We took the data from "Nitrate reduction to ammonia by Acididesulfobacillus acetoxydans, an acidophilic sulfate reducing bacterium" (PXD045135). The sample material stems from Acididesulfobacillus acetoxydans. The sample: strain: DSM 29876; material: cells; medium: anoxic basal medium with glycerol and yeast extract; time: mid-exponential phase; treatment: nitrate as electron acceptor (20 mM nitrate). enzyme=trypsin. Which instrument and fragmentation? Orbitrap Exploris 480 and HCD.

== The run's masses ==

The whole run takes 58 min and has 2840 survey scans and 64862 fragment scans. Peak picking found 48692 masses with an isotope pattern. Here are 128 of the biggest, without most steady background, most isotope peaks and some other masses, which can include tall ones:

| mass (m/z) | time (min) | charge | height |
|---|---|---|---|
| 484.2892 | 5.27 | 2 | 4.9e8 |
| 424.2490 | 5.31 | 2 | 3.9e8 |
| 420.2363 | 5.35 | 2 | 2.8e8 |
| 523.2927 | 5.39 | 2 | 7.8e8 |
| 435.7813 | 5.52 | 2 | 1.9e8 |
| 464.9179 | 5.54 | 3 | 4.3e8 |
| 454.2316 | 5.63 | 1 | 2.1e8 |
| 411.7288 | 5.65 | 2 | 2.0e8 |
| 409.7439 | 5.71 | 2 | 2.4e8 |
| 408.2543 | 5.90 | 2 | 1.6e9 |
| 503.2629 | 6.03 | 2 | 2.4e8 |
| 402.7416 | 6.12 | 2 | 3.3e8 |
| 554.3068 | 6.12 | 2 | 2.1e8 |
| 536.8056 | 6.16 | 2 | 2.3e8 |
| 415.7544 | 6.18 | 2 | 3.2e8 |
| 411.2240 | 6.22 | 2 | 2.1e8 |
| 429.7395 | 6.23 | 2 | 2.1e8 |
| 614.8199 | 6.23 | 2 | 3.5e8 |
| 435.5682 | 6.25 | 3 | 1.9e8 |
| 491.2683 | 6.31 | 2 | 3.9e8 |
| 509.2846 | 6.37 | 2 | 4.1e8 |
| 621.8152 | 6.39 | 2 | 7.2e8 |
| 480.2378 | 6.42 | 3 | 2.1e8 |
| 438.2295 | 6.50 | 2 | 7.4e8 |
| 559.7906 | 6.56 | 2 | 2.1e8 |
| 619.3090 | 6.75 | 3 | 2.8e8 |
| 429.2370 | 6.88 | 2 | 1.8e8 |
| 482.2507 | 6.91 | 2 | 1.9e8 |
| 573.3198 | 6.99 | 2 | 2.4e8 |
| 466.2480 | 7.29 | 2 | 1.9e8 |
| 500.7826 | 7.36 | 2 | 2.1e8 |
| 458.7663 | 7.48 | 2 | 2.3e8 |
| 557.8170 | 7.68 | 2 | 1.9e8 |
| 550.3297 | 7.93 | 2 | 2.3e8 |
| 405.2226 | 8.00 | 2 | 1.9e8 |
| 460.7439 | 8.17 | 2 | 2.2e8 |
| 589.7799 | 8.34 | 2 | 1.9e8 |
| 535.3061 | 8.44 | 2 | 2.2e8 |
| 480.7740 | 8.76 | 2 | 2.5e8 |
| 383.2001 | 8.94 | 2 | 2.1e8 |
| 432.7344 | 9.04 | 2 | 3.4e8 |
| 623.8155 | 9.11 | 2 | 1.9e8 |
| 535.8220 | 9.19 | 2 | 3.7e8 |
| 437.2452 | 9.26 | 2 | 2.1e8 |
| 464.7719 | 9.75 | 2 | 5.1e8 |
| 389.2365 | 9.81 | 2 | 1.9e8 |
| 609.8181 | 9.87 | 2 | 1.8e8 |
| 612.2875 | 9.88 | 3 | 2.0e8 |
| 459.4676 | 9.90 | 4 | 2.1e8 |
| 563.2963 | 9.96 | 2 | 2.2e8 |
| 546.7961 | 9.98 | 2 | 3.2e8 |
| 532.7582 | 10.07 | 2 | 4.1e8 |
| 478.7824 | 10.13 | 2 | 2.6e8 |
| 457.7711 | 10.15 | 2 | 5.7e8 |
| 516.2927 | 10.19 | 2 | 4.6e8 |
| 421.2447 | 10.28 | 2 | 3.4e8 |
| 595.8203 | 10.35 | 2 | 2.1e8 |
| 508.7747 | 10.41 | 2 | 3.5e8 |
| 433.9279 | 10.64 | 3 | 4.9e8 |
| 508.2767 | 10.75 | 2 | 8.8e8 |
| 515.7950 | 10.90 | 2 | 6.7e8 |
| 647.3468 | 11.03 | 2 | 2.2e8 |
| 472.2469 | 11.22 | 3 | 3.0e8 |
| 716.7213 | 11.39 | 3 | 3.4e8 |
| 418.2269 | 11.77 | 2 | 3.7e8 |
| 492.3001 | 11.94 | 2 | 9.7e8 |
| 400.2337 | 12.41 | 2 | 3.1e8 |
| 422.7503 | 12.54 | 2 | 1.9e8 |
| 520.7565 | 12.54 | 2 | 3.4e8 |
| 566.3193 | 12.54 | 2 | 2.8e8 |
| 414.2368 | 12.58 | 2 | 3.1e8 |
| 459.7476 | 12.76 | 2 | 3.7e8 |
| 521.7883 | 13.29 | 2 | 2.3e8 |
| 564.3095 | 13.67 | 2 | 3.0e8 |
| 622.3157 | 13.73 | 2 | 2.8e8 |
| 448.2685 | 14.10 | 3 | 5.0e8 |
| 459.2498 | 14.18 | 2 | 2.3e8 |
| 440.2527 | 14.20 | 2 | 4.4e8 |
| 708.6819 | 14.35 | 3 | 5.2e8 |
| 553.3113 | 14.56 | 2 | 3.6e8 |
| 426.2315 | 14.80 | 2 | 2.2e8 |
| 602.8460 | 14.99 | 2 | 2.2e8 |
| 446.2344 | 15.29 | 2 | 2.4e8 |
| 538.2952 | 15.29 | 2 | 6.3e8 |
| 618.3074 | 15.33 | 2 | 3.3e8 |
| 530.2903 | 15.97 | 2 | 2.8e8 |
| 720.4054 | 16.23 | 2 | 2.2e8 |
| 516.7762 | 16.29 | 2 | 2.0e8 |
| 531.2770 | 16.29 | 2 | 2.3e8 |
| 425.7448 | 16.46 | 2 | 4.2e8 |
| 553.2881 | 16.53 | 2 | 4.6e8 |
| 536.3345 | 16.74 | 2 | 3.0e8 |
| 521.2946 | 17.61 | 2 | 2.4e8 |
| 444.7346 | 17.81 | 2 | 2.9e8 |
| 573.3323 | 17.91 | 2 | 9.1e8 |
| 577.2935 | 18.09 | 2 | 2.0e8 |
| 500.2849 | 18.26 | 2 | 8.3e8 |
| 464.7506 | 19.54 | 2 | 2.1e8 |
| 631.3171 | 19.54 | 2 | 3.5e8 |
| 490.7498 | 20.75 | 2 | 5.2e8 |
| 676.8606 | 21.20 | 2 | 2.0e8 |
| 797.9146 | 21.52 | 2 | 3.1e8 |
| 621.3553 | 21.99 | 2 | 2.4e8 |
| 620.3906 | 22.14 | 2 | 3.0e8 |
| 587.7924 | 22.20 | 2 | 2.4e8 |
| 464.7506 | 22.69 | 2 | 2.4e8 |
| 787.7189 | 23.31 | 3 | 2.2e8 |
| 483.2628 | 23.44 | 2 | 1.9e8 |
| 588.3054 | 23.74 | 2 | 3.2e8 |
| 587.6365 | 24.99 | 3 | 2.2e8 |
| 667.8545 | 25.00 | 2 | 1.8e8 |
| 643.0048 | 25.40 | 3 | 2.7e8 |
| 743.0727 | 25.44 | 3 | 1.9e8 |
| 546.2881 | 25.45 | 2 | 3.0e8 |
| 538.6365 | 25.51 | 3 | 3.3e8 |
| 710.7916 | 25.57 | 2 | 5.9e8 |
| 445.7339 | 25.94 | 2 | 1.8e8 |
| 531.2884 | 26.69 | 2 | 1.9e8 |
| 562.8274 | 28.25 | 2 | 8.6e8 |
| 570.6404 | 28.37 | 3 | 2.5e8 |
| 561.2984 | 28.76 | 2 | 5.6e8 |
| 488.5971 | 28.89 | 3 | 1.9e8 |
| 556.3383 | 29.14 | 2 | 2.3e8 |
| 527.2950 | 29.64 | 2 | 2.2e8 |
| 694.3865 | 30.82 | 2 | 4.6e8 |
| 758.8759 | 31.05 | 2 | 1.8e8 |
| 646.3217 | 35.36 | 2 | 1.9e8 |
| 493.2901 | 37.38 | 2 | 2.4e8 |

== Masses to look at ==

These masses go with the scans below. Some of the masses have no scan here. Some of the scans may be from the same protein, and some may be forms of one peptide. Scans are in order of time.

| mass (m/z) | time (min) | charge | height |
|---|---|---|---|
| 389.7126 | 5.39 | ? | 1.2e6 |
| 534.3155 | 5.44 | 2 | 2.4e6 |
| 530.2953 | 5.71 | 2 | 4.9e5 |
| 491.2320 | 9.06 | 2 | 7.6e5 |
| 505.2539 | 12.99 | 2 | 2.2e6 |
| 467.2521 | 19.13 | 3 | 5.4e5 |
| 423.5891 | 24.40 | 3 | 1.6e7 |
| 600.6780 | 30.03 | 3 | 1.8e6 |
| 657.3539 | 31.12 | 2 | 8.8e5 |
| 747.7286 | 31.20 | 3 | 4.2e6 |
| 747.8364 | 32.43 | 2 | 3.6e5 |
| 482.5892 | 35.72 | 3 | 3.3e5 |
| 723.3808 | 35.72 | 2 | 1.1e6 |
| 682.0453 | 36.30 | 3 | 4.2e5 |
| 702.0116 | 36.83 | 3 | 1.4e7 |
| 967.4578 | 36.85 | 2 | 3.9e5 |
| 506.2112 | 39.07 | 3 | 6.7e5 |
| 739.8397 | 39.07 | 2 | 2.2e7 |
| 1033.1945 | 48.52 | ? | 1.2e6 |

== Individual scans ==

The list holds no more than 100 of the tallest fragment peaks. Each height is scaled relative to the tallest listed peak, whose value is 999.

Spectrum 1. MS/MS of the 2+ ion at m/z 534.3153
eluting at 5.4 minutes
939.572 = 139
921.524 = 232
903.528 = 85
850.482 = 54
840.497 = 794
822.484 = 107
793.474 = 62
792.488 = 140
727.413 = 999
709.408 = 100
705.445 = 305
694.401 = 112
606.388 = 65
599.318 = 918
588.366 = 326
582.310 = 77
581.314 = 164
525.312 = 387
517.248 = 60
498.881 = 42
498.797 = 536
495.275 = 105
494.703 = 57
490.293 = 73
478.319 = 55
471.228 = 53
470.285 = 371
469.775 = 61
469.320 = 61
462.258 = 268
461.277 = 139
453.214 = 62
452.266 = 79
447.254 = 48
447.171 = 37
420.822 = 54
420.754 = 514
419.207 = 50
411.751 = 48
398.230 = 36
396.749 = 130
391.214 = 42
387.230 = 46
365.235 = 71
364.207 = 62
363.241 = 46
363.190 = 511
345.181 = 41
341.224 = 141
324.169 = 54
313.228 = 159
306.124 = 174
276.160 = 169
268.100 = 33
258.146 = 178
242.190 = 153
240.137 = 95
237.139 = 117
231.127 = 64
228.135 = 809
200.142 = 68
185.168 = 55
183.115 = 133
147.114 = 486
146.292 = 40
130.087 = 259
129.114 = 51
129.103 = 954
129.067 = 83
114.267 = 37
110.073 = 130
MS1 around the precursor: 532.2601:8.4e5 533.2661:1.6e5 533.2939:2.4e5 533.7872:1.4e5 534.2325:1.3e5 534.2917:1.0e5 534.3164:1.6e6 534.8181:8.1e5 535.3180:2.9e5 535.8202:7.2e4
Annotation: 147.114 y1, 276.160 y2, 363.190 y3, 462.258 y4, 599.318 y5, 727.413 y6, 364.207 y6^2, 840.497 y7, 420.754 y7^2, 939.572 y8, 470.285 y8^2, 498.797 y9^2, 129.067 b2, 228.135 b3, 341.224 b4, 469.320 b5, 705.445 b7, 792.488 b8, 396.749 b8^2, 921.524 b9, 129.103 y1-H2O, 130.087 y1-NH3, 258.146 y2-H2O, 345.181 y3-H2O, 581.314 y5-H2O, 709.408 y6-H2O, 822.484 y7-H2O, 411.751 y7-H2O^2, 461.277 y8-H2O^2, 490.293 y9-NH3^2, 588.366 b6-H2O, 452.266 b9-H2O^2, 200.142 a3, 313.228 a4, 525.312 prec-H2O^2, 242.190 LK internal, 324.169 HVS internal, 453.214 HVSE internal, 478.319 VLKH internal, 110.073 H immonium
Proposed peptides:
1) AGVLKHVSEK [99%]
Protein: Sulfite reductase (NADPH) (DEACI_0669, A0A8S0X3E4)

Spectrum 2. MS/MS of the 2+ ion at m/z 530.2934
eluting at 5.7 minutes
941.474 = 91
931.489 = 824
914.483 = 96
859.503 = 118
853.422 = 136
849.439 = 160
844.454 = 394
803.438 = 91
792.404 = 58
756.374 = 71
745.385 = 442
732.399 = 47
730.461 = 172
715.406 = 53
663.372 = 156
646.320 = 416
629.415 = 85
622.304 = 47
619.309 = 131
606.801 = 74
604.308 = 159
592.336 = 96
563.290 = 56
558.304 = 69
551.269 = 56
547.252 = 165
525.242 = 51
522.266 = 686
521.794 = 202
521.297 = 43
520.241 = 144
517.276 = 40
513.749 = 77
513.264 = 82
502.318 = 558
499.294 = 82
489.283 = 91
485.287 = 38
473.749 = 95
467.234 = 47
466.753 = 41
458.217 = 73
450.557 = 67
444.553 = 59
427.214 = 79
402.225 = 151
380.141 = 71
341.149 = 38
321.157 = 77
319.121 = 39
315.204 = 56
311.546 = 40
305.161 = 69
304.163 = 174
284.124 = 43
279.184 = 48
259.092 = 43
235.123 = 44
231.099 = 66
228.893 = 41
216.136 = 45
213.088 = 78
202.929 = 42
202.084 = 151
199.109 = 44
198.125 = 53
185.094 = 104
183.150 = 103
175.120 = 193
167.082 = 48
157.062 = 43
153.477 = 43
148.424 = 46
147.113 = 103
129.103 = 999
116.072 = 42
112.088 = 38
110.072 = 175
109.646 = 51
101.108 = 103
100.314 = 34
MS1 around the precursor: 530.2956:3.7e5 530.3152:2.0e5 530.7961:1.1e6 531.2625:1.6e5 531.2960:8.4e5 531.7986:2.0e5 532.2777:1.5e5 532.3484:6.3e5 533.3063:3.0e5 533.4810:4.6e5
Annotation: 175.120 y1, 304.163 y2, 547.252 y4, 646.320 y5, 745.385 y6, 844.454 y7, 931.489 y8, 216.136 b2, 315.204 b3, 198.125 b2-H2O, 199.109 b2-NH3, 101.108 a1, 112.088 R-NH3 immonium
Proposed peptides:
1) KSVVVNEER [99%]
Protein: Sulfite reductase (NADPH) (DEACI_0669, A0A8S0X3E4)

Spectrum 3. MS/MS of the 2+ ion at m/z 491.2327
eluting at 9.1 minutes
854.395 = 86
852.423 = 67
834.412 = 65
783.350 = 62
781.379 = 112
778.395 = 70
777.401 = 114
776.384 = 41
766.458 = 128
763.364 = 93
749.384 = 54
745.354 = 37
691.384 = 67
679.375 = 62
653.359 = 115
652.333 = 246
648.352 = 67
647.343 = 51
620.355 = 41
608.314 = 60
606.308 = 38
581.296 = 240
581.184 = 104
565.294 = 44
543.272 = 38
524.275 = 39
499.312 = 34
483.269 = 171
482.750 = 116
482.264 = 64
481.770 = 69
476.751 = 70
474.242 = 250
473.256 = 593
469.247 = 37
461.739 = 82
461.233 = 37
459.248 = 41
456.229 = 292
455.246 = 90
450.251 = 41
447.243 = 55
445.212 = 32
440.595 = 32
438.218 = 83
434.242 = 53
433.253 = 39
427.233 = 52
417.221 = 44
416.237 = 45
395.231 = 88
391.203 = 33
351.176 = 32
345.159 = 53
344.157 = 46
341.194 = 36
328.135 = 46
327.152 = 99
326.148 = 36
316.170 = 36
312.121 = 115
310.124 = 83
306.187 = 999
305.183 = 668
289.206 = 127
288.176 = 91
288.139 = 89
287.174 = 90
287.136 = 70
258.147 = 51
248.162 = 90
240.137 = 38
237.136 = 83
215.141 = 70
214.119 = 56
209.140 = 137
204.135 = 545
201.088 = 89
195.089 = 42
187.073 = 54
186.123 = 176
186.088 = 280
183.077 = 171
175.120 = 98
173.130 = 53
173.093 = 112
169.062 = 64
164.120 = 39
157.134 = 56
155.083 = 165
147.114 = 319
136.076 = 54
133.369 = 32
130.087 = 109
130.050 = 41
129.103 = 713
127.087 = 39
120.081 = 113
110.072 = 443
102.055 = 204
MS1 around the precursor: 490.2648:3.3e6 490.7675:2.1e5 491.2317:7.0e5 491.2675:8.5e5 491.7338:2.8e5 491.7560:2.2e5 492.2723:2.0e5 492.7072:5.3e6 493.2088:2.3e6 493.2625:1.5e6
Annotation: 147.114 y1, 248.162 y2, 395.231 y3, 524.275 y4, 581.296 y5, 652.333 y6, 781.379 y7, 201.088 b2, 129.103 y1-H2O, 130.087 y1-NH3, 763.364 y7-H2O, 183.077 b2-H2O, 312.121 b3-H2O, 102.055 a1, 173.093 a2, 120.081 F immonium
Proposed peptides:
1) EAEAGEFTK [99%]
Protein: tRNA modification GTPase MnmE (mnmE, A0A8S0XUX2)

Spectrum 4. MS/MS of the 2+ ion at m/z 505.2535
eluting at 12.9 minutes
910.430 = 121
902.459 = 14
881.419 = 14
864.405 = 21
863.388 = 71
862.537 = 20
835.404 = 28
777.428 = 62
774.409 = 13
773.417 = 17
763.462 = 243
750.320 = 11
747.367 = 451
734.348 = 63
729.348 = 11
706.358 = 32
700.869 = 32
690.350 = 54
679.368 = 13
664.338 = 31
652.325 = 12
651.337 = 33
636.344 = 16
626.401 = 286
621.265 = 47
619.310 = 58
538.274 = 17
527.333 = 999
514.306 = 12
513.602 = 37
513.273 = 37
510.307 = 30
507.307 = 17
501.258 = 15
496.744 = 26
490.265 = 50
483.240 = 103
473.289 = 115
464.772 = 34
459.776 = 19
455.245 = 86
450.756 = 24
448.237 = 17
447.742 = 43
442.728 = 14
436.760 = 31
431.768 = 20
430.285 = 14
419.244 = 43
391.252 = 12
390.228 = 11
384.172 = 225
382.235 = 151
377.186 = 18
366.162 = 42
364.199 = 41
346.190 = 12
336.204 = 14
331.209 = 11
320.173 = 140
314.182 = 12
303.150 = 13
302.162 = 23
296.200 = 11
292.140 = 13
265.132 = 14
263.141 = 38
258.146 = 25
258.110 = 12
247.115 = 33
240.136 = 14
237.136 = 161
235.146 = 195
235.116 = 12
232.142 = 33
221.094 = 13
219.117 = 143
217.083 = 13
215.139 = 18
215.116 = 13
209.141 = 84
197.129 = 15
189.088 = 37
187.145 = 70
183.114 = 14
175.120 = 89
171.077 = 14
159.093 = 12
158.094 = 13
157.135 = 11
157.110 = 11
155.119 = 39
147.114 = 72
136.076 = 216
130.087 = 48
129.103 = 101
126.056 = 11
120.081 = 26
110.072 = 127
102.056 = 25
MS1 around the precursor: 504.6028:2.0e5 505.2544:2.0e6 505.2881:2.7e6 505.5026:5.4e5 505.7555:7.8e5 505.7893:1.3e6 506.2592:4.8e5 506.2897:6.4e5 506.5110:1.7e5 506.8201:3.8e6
Annotation: 175.120 y1, 490.265 y4, 619.310 y5, 690.350 y6, 747.367 y7, 910.430 y8, 263.141 b2, 157.110 y1-H2O, 158.094 y1-NH3, 235.146 a2, 496.744 prec-NH3^2, 258.110 GAE internal, 102.056 E immonium, 136.076 Y immonium
Proposed peptides:
1) VYGAELSDR [99%]
Protein: tRNA modification GTPase MnmE (mnmE, A0A8S0XUX2)
Apparently also in the isolation window: M(ox)VHVPVVGR, charge 2, m/z 505.29; its peaks: 232.142 y2, 247.115 b2, 331.209 y3, 384.172 b3, 483.240 b4, 527.333 y5, 626.401 y6, 679.368 b6, 763.462 y7, 862.537 y8

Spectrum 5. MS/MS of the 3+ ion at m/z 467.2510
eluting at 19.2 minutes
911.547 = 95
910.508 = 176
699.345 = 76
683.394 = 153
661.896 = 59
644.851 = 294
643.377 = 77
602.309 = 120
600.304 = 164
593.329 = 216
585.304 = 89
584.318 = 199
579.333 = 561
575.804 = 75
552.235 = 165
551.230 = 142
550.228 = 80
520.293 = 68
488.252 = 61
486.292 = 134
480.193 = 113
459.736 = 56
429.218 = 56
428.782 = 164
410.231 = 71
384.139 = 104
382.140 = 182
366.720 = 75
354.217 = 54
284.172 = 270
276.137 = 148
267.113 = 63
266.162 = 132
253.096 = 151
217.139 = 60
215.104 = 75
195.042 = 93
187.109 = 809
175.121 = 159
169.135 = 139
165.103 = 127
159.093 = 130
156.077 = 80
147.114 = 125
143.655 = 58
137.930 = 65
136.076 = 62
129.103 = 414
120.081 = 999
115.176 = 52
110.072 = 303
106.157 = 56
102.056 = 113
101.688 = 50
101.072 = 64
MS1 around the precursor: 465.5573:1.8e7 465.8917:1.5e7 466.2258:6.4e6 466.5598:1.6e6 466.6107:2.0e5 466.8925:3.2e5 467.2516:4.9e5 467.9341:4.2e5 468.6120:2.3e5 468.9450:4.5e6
Annotation: 147.114 y1, 284.172 y2, 584.318 y5, 683.394 y6, 910.508 y8, 593.329 y10^2, 215.104 b2, 129.103 y1-H2O, 266.162 y2-H2O, 699.345 b6-H2O, 187.109 a2, 101.072 Q immonium, 110.072 H immonium, 120.081 F immonium
Proposed peptides:
1) DVFQNIVGKDHK [99%]
Protein: RNA polymerase sigma factor 54 interaction domain protein (DEACI_4130, A0A8S0Y0M9)

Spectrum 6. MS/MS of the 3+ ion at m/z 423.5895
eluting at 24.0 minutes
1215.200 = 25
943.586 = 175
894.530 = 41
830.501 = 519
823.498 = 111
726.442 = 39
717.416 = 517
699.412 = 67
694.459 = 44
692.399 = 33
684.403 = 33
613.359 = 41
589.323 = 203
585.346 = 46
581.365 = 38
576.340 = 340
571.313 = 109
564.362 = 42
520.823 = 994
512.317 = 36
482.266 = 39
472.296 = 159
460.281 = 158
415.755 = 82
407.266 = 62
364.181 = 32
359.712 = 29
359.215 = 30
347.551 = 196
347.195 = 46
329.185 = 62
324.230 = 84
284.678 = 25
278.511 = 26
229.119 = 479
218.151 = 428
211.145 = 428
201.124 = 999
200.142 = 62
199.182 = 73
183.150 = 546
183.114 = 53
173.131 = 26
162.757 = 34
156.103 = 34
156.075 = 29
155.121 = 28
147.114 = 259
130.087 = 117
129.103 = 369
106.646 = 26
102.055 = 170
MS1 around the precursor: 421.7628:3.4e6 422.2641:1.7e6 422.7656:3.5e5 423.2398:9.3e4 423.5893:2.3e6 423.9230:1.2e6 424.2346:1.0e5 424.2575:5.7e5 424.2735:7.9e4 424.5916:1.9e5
Annotation: 147.114 y1, 218.151 y2, 347.195 y3, 460.281 y4, 589.323 y5, 717.416 y6, 359.215 y6^2, 830.501 y7, 415.755 y7^2, 943.586 y8, 472.296 y8^2, 520.823 y9^2, 347.551 y9^3, 585.346 y10^2, 229.119 b2, 129.103 y1-H2O, 130.087 y1-NH3, 200.142 y2-H2O, 329.185 y3-H2O, 571.313 y5-H2O, 699.412 y6-H2O, 576.340 y10-H2O^2, 201.124 a2, 183.150 PL-CO internal, 211.145 PL internal, 324.230 PLI internal, 581.365 PLIKE internal, 102.055 E immonium
Proposed peptides:
1) VEPLIKELEAK [99%]
Protein: Sulfite reductase (NADPH) (DEACI_0669, A0A8S0X3E4)

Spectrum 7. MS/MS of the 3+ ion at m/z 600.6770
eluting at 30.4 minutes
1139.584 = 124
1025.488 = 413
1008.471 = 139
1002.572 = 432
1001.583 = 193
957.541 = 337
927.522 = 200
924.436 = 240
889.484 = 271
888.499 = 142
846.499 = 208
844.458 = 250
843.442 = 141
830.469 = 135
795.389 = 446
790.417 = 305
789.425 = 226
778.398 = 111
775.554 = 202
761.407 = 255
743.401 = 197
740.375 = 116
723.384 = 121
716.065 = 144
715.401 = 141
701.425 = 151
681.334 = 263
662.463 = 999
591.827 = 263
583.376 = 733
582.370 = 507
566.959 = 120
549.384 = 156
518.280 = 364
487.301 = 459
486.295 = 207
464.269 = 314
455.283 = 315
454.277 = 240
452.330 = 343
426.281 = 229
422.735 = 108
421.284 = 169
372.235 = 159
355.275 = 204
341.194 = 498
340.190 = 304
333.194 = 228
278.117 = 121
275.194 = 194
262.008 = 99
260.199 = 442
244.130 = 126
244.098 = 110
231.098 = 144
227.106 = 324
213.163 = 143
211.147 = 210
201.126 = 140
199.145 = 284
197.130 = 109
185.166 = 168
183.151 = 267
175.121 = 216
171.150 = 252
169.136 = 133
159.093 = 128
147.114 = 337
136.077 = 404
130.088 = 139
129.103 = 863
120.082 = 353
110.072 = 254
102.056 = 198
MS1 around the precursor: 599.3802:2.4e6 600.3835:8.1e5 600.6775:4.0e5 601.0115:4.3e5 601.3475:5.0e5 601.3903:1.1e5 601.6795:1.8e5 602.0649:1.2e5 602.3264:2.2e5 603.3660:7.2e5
Annotation: 147.114 y1, 333.194 y2, 518.280 y4, 681.334 y5, 795.389 y6, 924.436 y7, 1025.488 y8, 723.384 y12^2, 355.275 b3, 452.330 b4, 549.384 b5, 275.194 b5^2, 662.463 b6, 775.554 b7, 129.103 y1-H2O, 130.088 y1-NH3, 1008.471 y8-NH3, 169.136 b3-H2O^2, 421.284 LLPP internal, 102.056 E immonium, 136.077 Y immonium, 159.093 W immonium
Proposed peptides:
1) KLLPPIITENYGQWK [99%]
Protein: Sulfite reductase (NADPH) (DEACI_0669, A0A8S0X3E4)

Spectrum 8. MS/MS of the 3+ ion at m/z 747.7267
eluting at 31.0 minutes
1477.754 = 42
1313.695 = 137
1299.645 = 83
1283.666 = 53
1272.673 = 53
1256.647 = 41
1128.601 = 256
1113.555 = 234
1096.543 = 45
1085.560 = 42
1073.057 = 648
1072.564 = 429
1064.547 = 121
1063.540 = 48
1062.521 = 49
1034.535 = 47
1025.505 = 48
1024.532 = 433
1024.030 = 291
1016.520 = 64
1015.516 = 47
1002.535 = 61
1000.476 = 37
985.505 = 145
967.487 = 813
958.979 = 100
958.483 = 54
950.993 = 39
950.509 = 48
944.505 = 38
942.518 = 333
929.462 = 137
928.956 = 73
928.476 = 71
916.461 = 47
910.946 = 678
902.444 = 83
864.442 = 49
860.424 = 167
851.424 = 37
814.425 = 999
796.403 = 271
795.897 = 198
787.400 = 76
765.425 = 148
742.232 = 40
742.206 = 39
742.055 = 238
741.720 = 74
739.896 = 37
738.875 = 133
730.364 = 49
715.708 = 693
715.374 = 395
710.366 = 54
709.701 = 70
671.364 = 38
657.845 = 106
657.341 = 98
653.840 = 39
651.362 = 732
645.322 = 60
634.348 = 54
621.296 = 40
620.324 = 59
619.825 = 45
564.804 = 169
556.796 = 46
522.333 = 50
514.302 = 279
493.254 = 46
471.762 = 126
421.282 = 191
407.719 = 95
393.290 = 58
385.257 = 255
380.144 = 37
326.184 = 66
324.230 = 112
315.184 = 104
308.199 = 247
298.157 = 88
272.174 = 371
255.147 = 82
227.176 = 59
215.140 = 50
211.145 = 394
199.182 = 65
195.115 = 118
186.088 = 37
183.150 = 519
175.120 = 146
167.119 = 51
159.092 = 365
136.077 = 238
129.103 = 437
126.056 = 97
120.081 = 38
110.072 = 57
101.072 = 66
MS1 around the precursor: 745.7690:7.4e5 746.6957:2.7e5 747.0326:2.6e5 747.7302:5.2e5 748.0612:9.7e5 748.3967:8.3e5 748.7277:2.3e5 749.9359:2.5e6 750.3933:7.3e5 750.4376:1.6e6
Annotation: 175.120 y1, 272.174 y2, 385.257 y3, 514.302 y4, 651.362 y5, 326.184 y5^2, 814.425 y6, 407.719 y6^2, 942.518 y7, 471.762 y7^2, 1128.601 y8, 564.804 y8^2, 1256.647 y9, 1313.695 y10, 657.341 y10^2, 738.875 y11^2, 860.424 y13^2, 910.946 y14^2, 967.487 y15^2, 1024.030 y16^2, 1072.564 y17^2, 715.374 y17^3, 195.115 b2, 308.199 b3, 421.282 b4, 522.333 b5, 765.425 b7, 928.476 b8, 985.505 b9, 1113.555 b10, 1299.645 b11, 795.897 b13^2, 864.442 b14^2, 928.956 b15^2, 255.147 y2-NH3, 796.403 y6-H2O, 619.825 y9-H2O^2, 620.324 y9-NH3^2, 730.364 y11-NH3^2, 851.424 y13-H2O^2, 902.444 y14-NH3^2, 958.483 y15-H2O^2, 958.979 y15-NH3^2, 1015.516 y16-NH3^2, 1063.540 y17-H2O^2, 1096.543 b10-NH3, 787.400 b13-NH3^2, 1025.505 b17-NH3^2, 167.119 a2, 393.290 a4, 741.720 prec-H2O^3, 742.055 prec-NH3^3, 183.150 PI-CO internal, 186.088 GQ internal, 199.182 II-CO internal, 211.145 PI internal, 215.140 IT internal, 227.176 II internal, 315.184 WK internal, 324.230 PII internal, 101.072 Q immonium, 110.072 H immonium, 136.077 Y immonium, 159.092 W immonium, 657.845 y10^2+i, 715.708 y17^3+i, 929.462 b15^2+i, 1024.532 y16^2+i, 1073.057 y17^2+i
Proposed peptides:
1) PPIITENYGQWKYHEIPR [99%]
Protein: Sulfite reductase (NADPH) (DEACI_0669, A0A8S0X3E4)

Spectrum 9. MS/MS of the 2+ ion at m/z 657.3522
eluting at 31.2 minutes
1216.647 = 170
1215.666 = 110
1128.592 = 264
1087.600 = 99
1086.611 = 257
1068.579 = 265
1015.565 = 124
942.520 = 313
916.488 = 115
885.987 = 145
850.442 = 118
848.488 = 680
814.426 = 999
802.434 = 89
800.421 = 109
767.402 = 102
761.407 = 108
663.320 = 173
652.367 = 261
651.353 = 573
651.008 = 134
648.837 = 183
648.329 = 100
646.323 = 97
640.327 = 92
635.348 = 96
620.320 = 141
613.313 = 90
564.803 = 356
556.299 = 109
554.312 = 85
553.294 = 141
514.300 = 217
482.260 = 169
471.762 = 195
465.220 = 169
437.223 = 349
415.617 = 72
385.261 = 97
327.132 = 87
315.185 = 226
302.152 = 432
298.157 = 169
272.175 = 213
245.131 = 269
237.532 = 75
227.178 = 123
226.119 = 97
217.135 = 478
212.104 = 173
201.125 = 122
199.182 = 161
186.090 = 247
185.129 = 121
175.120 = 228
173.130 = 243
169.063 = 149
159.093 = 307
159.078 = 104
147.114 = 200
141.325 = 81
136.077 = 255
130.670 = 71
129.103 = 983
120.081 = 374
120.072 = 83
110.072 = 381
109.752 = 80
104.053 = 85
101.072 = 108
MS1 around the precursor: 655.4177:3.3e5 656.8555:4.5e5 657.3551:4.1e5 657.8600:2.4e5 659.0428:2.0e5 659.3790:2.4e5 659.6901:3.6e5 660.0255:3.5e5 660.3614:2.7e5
Relative to scan 8, this peptide measures about 927.47 Da lighter. The peaks in common include scan 8's y3, y4, y5, y6, y7, y7^2, y8 and y8^2. Moved by the same mass, divided by the ion's charge: scan 8's b10 to 186.090 (b2 here), b15^2 to 465.220 (b7^2 here).
Annotation: 175.120 y1, 272.175 y2, 385.261 y3, 514.300 y4, 651.353 y5, 814.426 y6, 942.520 y7, 471.762 y7^2, 1128.592 y8, 564.803 y8^2, 186.090 b2, 663.320 b5, 465.220 b7^2, 556.299 y8-NH3^2, 620.320 y9-NH3^2, 169.063 b2-NH3, 482.260 b4-H2O, 648.329 prec-H2O^2, 648.837 prec-NH3^2, 101.072 Q immonium, 110.072 H immonium, 136.077 Y immonium, 159.093 W immonium
Proposed peptides:
1) GQWKYHEIPR [90%]
Protein: Sulfite reductase (NADPH) (DEACI_0669, A0A8S0X3E4)

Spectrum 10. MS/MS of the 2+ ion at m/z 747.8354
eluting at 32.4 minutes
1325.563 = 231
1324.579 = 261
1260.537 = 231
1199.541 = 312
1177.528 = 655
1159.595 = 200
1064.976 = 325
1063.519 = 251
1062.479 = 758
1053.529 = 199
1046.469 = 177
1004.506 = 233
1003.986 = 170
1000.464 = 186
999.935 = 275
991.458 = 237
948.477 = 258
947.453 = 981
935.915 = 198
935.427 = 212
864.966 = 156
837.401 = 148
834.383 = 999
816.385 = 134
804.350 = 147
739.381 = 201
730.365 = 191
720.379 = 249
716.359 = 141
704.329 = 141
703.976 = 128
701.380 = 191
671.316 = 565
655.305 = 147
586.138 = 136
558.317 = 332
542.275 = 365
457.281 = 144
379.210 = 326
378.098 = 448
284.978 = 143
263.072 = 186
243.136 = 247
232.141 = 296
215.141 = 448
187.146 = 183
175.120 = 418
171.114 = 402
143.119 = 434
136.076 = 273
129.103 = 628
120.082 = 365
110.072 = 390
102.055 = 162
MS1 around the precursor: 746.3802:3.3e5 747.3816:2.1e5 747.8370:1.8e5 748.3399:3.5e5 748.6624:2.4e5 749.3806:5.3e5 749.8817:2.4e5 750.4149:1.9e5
Annotation: 175.120 y1, 232.141 y2, 379.210 y3, 542.275 y4, 671.316 y5, 834.383 y6, 947.453 y7, 1062.479 y8, 1177.528 y9, 171.114 b2, 143.119 a2, 263.072 M(ox)D internal, 378.098 M(ox)DD internal, 102.055 E immonium, 120.082 F immonium, 136.076 Y immonium
Proposed peptides:
1) AVM(ox)DDLYEYFGR [99%]
Protein: Sulfite reductase (NADPH) (DEACI_0669, A0A8S0X3E4)

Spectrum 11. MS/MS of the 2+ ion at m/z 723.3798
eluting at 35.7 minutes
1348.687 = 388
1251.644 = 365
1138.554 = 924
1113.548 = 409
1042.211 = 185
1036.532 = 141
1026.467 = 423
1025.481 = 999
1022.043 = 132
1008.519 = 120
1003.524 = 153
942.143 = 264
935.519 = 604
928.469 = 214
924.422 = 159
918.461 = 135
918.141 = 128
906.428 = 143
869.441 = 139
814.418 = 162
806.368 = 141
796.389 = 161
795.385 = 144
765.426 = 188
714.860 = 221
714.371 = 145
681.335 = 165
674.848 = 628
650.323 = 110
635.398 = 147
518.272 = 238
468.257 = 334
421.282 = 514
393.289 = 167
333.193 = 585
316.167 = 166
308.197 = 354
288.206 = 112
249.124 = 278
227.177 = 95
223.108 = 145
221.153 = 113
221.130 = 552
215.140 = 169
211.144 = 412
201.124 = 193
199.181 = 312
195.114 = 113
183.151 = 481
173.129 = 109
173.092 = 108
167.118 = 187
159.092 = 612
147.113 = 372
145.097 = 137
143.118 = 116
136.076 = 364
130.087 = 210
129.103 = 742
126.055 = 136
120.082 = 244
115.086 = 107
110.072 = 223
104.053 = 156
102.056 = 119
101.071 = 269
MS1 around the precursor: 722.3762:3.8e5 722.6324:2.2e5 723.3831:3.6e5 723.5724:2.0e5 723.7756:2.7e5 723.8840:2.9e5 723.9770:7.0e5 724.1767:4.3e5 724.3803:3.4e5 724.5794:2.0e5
Against scan 7, this peptide measures about 354.26 Da lighter. Recurring here: scan 7's y1, y2, y4, y5, y6, y7 and y8. Moved by the same mass: scan 7's b5 to 195.114 (b2 here), b6 to 308.197 (b3 here), b7 to 421.282 (b4 here).
Annotation: 147.113 y1, 333.193 y2, 518.272 y4, 681.335 y5, 795.385 y6, 924.422 y7, 1025.481 y8, 1138.554 y9, 1251.644 y10, 1348.687 y11, 674.848 y11^2, 195.114 b2, 308.197 b3, 421.282 b4, 765.426 b7, 928.469 b8, 1113.548 b10, 129.103 y1-H2O, 130.087 y1-NH3, 316.167 y2-NH3, 167.118 a2, 393.289 a4, 714.371 prec-H2O^2, 714.860 prec-NH3^2, 183.151 PI-CO internal, 199.181 II-CO internal, 211.144 PI internal, 215.140 IT internal, 227.177 II internal, 101.071 Q immonium, 102.056 E immonium, 136.076 Y immonium, 159.092 W immonium
Proposed peptides:
1) PPIITENYGQWK [99%]
Protein: Sulfite reductase (NADPH) (DEACI_0669, A0A8S0X3E4)

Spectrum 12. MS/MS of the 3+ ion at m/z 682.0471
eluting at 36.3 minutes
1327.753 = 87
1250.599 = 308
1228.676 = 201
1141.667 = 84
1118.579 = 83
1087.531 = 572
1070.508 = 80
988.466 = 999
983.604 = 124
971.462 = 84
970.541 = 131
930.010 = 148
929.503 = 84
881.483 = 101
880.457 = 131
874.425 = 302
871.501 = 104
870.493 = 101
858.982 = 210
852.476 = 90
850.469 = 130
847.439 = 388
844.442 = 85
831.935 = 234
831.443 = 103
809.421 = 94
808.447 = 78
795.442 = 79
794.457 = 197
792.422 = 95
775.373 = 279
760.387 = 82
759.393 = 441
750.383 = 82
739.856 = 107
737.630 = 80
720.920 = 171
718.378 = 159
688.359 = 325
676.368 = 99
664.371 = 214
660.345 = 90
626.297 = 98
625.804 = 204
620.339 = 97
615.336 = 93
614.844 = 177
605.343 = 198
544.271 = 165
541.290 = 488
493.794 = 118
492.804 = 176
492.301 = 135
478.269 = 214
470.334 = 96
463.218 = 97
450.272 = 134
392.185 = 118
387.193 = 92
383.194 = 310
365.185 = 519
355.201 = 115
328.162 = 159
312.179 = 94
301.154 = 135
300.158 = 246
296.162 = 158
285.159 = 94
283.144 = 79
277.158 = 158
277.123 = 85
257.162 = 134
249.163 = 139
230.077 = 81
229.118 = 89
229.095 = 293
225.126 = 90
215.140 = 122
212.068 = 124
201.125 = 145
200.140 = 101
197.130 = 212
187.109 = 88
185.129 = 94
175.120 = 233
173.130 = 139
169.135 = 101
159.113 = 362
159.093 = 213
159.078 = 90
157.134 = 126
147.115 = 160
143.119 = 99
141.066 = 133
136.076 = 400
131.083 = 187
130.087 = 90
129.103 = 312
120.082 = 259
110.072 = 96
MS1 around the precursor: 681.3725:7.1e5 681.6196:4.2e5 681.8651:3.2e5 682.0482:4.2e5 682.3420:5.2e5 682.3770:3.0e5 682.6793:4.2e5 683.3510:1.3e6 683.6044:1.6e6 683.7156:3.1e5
Annotation: 147.115 y1, 470.334 y4, 1141.667 y10, 1228.676 y11, 614.844 y11^2, 1327.753 y12, 664.371 y12^2, 720.920 y13^2, 794.457 y14^2, 858.982 y15^2, 229.095 b2, 328.162 b3, 129.103 y1-H2O, 130.087 y1-NH3, 850.469 y15-NH3^2, 212.068 b2-NH3, 676.368 prec-NH3^3, 120.082 F immonium
Proposed peptides:
1) NNVEFLVSDEAKVEPLIK [90%]
Protein: Sulfite reductase (NADPH) (DEACI_0669, A0A8S0X3E4)

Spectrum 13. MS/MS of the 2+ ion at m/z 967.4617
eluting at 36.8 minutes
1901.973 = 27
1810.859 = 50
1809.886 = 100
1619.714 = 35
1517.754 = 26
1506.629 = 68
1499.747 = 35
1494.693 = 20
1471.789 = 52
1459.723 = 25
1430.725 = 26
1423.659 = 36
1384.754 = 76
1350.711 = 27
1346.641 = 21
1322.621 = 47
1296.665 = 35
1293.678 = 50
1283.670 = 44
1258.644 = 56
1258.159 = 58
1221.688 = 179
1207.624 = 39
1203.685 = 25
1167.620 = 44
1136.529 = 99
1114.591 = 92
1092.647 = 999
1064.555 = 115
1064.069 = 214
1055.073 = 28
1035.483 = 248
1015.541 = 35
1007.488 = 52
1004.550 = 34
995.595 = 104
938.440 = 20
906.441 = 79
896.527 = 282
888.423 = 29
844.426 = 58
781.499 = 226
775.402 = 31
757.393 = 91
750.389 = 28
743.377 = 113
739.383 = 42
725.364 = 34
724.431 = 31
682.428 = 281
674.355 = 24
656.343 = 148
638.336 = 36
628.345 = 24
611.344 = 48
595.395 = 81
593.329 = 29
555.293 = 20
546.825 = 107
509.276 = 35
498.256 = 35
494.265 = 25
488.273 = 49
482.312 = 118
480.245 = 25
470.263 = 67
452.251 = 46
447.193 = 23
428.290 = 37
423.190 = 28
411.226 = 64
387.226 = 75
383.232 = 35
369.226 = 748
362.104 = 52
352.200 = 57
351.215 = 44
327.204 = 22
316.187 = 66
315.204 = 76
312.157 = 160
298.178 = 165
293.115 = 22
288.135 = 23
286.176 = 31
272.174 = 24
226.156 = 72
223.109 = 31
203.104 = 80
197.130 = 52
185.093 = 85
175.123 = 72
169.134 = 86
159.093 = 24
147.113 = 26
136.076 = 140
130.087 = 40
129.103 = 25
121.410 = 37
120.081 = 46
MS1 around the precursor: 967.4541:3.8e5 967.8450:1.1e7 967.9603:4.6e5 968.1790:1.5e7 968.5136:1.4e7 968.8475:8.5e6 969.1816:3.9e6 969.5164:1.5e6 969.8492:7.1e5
Annotation: 147.113 y1, 315.204 y3, 428.290 y4, 1004.550 y9, 1167.620 y10, 1296.665 y11, 1459.723 y12, 844.426 y14^2, 362.104 b3, 1506.629 b12, 1619.714 b13, 129.103 y1-H2O, 130.087 y1-NH3, 298.178 y3-NH3, 494.265 y9-NH3^2, 120.081 F immonium, 136.076 Y immonium
Proposed peptides:
1) MDDLYEYFGRTDLPAK [90%]
Protein: Sulfite reductase (NADPH) (DEACI_0669, A0A8S0X3E4)

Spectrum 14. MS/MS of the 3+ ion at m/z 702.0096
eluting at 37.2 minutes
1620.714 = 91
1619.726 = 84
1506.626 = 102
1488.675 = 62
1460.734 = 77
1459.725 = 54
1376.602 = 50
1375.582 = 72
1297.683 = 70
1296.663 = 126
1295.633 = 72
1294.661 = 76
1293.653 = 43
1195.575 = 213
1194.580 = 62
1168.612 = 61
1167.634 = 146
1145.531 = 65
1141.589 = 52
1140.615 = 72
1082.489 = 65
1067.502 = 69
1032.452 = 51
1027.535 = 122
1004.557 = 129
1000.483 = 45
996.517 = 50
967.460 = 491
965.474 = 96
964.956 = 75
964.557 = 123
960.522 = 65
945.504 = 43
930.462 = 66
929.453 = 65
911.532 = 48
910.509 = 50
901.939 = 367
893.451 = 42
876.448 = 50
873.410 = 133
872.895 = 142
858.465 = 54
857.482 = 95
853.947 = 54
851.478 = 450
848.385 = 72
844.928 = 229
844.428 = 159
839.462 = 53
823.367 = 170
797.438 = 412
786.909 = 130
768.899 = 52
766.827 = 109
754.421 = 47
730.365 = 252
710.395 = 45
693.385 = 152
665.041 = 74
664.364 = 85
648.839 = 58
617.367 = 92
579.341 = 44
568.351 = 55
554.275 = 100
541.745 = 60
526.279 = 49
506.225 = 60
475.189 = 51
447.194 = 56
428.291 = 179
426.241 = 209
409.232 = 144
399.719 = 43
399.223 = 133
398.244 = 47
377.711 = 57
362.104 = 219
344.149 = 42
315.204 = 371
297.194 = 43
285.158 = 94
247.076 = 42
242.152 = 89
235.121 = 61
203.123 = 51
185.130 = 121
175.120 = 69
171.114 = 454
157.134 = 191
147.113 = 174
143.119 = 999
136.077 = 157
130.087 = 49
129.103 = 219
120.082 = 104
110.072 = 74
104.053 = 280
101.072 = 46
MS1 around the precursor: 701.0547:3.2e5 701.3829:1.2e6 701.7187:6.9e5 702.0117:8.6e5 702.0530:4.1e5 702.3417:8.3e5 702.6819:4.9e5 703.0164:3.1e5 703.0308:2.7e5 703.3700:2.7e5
Compared with scan 13, this peptide measures about 170.10 Da heavier. The two peak together, so the shorter may have broken off the longer in the ion source. Recurring here: that scan's y1, y3, y4, y9, y10, y11, y12 and y14^2.
Annotation: 147.113 y1, 315.204 y3, 428.291 y4, 857.482 y8, 1004.557 y9, 1167.634 y10, 1296.663 y11, 648.839 y11^2, 1459.725 y12, 730.365 y12^2, 786.909 y13^2, 844.428 y14^2, 901.939 y15^2, 967.460 y16^2, 171.114 b2, 129.103 y1-H2O, 130.087 y1-NH3, 297.194 y3-H2O, 143.119 a2, 247.076 MD internal, 344.149 DDL internal, 362.104 MDD internal, 475.189 MDDL internal, 104.053 M immonium, 120.082 F immonium, 136.077 Y immonium, 844.928 y14^2+i, 1460.734 y12+i
Proposed peptides:
1) AVMDDLYEYFGRTDLPAK [99%]
Protein: Sulfite reductase (NADPH) (DEACI_0669, A0A8S0X3E4)
Apparently also in the isolation window: LQDETGGFYALIPTAFHPK, charge 3, m/z 702.36; its peaks: 242.152 b2, 797.438 y7, 848.385 b8, 1082.489 b10, 1195.575 b11

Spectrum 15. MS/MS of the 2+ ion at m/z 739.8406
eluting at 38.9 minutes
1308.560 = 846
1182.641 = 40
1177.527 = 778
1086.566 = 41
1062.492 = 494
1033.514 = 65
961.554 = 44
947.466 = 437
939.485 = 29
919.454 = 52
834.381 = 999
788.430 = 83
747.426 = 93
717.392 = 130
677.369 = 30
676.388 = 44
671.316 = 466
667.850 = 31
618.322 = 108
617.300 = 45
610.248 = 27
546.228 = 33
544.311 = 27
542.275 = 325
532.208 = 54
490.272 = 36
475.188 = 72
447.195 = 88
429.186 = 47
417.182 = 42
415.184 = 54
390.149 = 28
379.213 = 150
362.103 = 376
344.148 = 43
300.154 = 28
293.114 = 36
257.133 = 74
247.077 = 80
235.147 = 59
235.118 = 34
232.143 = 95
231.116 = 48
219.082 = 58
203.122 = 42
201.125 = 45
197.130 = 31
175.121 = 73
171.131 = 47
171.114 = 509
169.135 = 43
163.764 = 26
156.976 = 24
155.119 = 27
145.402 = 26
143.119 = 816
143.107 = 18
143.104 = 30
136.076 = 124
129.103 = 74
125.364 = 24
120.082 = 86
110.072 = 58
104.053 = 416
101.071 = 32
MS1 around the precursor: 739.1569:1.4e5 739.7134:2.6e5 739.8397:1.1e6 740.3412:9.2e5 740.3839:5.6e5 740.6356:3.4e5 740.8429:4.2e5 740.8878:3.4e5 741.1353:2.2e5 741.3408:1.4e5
Against scan 10, the neutral mass is about 15.99 Da lighter. The peaks in common include scan 10's y2, y3, y4, y5, y6, y7, y8 and y9.
Annotation: 175.121 y1, 232.143 y2, 379.213 y3, 542.275 y4, 671.316 y5, 834.381 y6, 947.466 y7, 1062.492 y8, 1177.527 y9, 1308.560 y10, 171.114 b2, 417.182 b4, 532.208 b5, 143.119 a2, 203.122 VM-CO internal, 219.082 MD-CO internal, 231.116 VM internal, 247.077 MD internal, 293.114 YE internal, 344.148 DDL internal, 362.103 MDD internal, 475.188 MDDL internal, 104.053 M immonium, 120.082 F immonium, 136.076 Y immonium
Proposed peptides:
1) AVMDDLYEYFGR [99%]
Protein: Sulfite reductase (NADPH) (DEACI_0669, A0A8S0X3E4)
Apparently also in the isolation window: YVLQHPAEFVNMAVQDLSR, charge 3, m/z 739.71; its peaks: 618.322 y5, 717.392 y6, 788.430 y7, 1033.514 y9

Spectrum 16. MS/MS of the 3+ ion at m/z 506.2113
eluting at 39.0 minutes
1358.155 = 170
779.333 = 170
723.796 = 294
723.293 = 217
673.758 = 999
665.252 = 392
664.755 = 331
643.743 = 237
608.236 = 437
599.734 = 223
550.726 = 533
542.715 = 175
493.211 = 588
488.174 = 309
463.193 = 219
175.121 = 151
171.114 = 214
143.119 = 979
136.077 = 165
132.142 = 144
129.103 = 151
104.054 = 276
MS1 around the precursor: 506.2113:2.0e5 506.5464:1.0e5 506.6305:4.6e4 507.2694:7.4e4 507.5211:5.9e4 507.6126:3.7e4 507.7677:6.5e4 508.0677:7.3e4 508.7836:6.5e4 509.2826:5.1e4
Against scan 14, the neutral mass is about 587.39 Da lighter. Shared peaks include scan 14's b2. Shifted by that mass, divided by the ion's charge: that scan's y13^2 to 493.211 (y7^2 here), y14^2 to 550.726 (y8^2 here), y15^2 to 608.236 (y9^2 here), y16^2 to 673.758 (y10^2 here).
Annotation: 175.121 y1, 493.211 y7^2, 550.726 y8^2, 608.236 y9^2, 673.758 y10^2, 723.293 y11^2, 171.114 b2, 664.755 y10-H2O^2, 665.252 y10-NH3^2, 143.119 a2, 104.054 M immonium, 136.077 Y immonium, 723.796 y11^2+i
Proposed peptides:
1) AVMDDLYEYFGR and a calcium ion in place of two protons (+37.947 Da), position not fixed by the fragments [90%]
Protein: Sulfite reductase (NADPH) (DEACI_0669, A0A8S0X3E4)

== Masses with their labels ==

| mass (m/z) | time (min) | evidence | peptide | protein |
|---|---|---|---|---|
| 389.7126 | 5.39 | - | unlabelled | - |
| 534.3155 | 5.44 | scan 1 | AGVLKHVSEK | Sulfite reductase (NADPH) (A0A8S0X3E4) |
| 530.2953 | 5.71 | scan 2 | KSVVVNEER | Sulfite reductase (NADPH) (A0A8S0X3E4) |
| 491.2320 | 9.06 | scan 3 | EAEAGEFTK | mnmE |
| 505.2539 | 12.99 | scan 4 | VYGAELSDR | mnmE |
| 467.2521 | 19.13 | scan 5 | DVFQNIVGKDHK | RNA polymerase sigma factor 54 interaction domain protein (A0A8S0Y0M9) |
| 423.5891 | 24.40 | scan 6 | VEPLIKELEAK | Sulfite reductase (NADPH) (A0A8S0X3E4) |
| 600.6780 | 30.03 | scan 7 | KLLPPIITENYGQWK | Sulfite reductase (NADPH) (A0A8S0X3E4) |
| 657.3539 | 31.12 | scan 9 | GQWKYHEIPR | Sulfite reductase (NADPH) (A0A8S0X3E4) |
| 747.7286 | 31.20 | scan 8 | PPIITENYGQWKYHEIPR | Sulfite reductase (NADPH) (A0A8S0X3E4) |
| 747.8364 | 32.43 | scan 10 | AVM(ox)DDLYEYFGR | Sulfite reductase (NADPH) (A0A8S0X3E4) |
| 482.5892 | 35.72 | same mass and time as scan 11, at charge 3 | PPIITENYGQWK | Sulfite reductase (NADPH) (A0A8S0X3E4) |
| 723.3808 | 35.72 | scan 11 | PPIITENYGQWK | Sulfite reductase (NADPH) (A0A8S0X3E4) |
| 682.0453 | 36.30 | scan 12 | NNVEFLVSDEAKVEPLIK | Sulfite reductase (NADPH) (A0A8S0X3E4) |
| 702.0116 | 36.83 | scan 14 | AVMDDLYEYFGRTDLPAK | Sulfite reductase (NADPH) (A0A8S0X3E4) |
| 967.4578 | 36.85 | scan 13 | MDDLYEYFGRTDLPAK | Sulfite reductase (NADPH) (A0A8S0X3E4) |
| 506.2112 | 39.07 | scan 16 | AVMDDLYEYFGR with a calcium ion in place of two protons (+37.947 Da) (unlocalised) | Sulfite reductase (NADPH) (A0A8S0X3E4) |
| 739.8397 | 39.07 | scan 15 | AVMDDLYEYFGR | Sulfite reductase (NADPH) (A0A8S0X3E4) |
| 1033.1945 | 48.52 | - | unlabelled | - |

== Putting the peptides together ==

- Scans 1, 2, 6, 7, 8, 9, 10, 11, 12, 13, 14, 15 and 16: 11 peptides of Sulfite reductase (NADPH) (DEACI_0669, A0A8S0X3E4). These scans cover residues 13-43, 84-106, 142-159 and 221-229 of its 352 residues.
- Scans 3 and 4: 2 peptides of tRNA modification GTPase MnmE (mnmE, A0A8S0XUX2). These scans cover residues 110-118 and 399-407 of its 478 residues.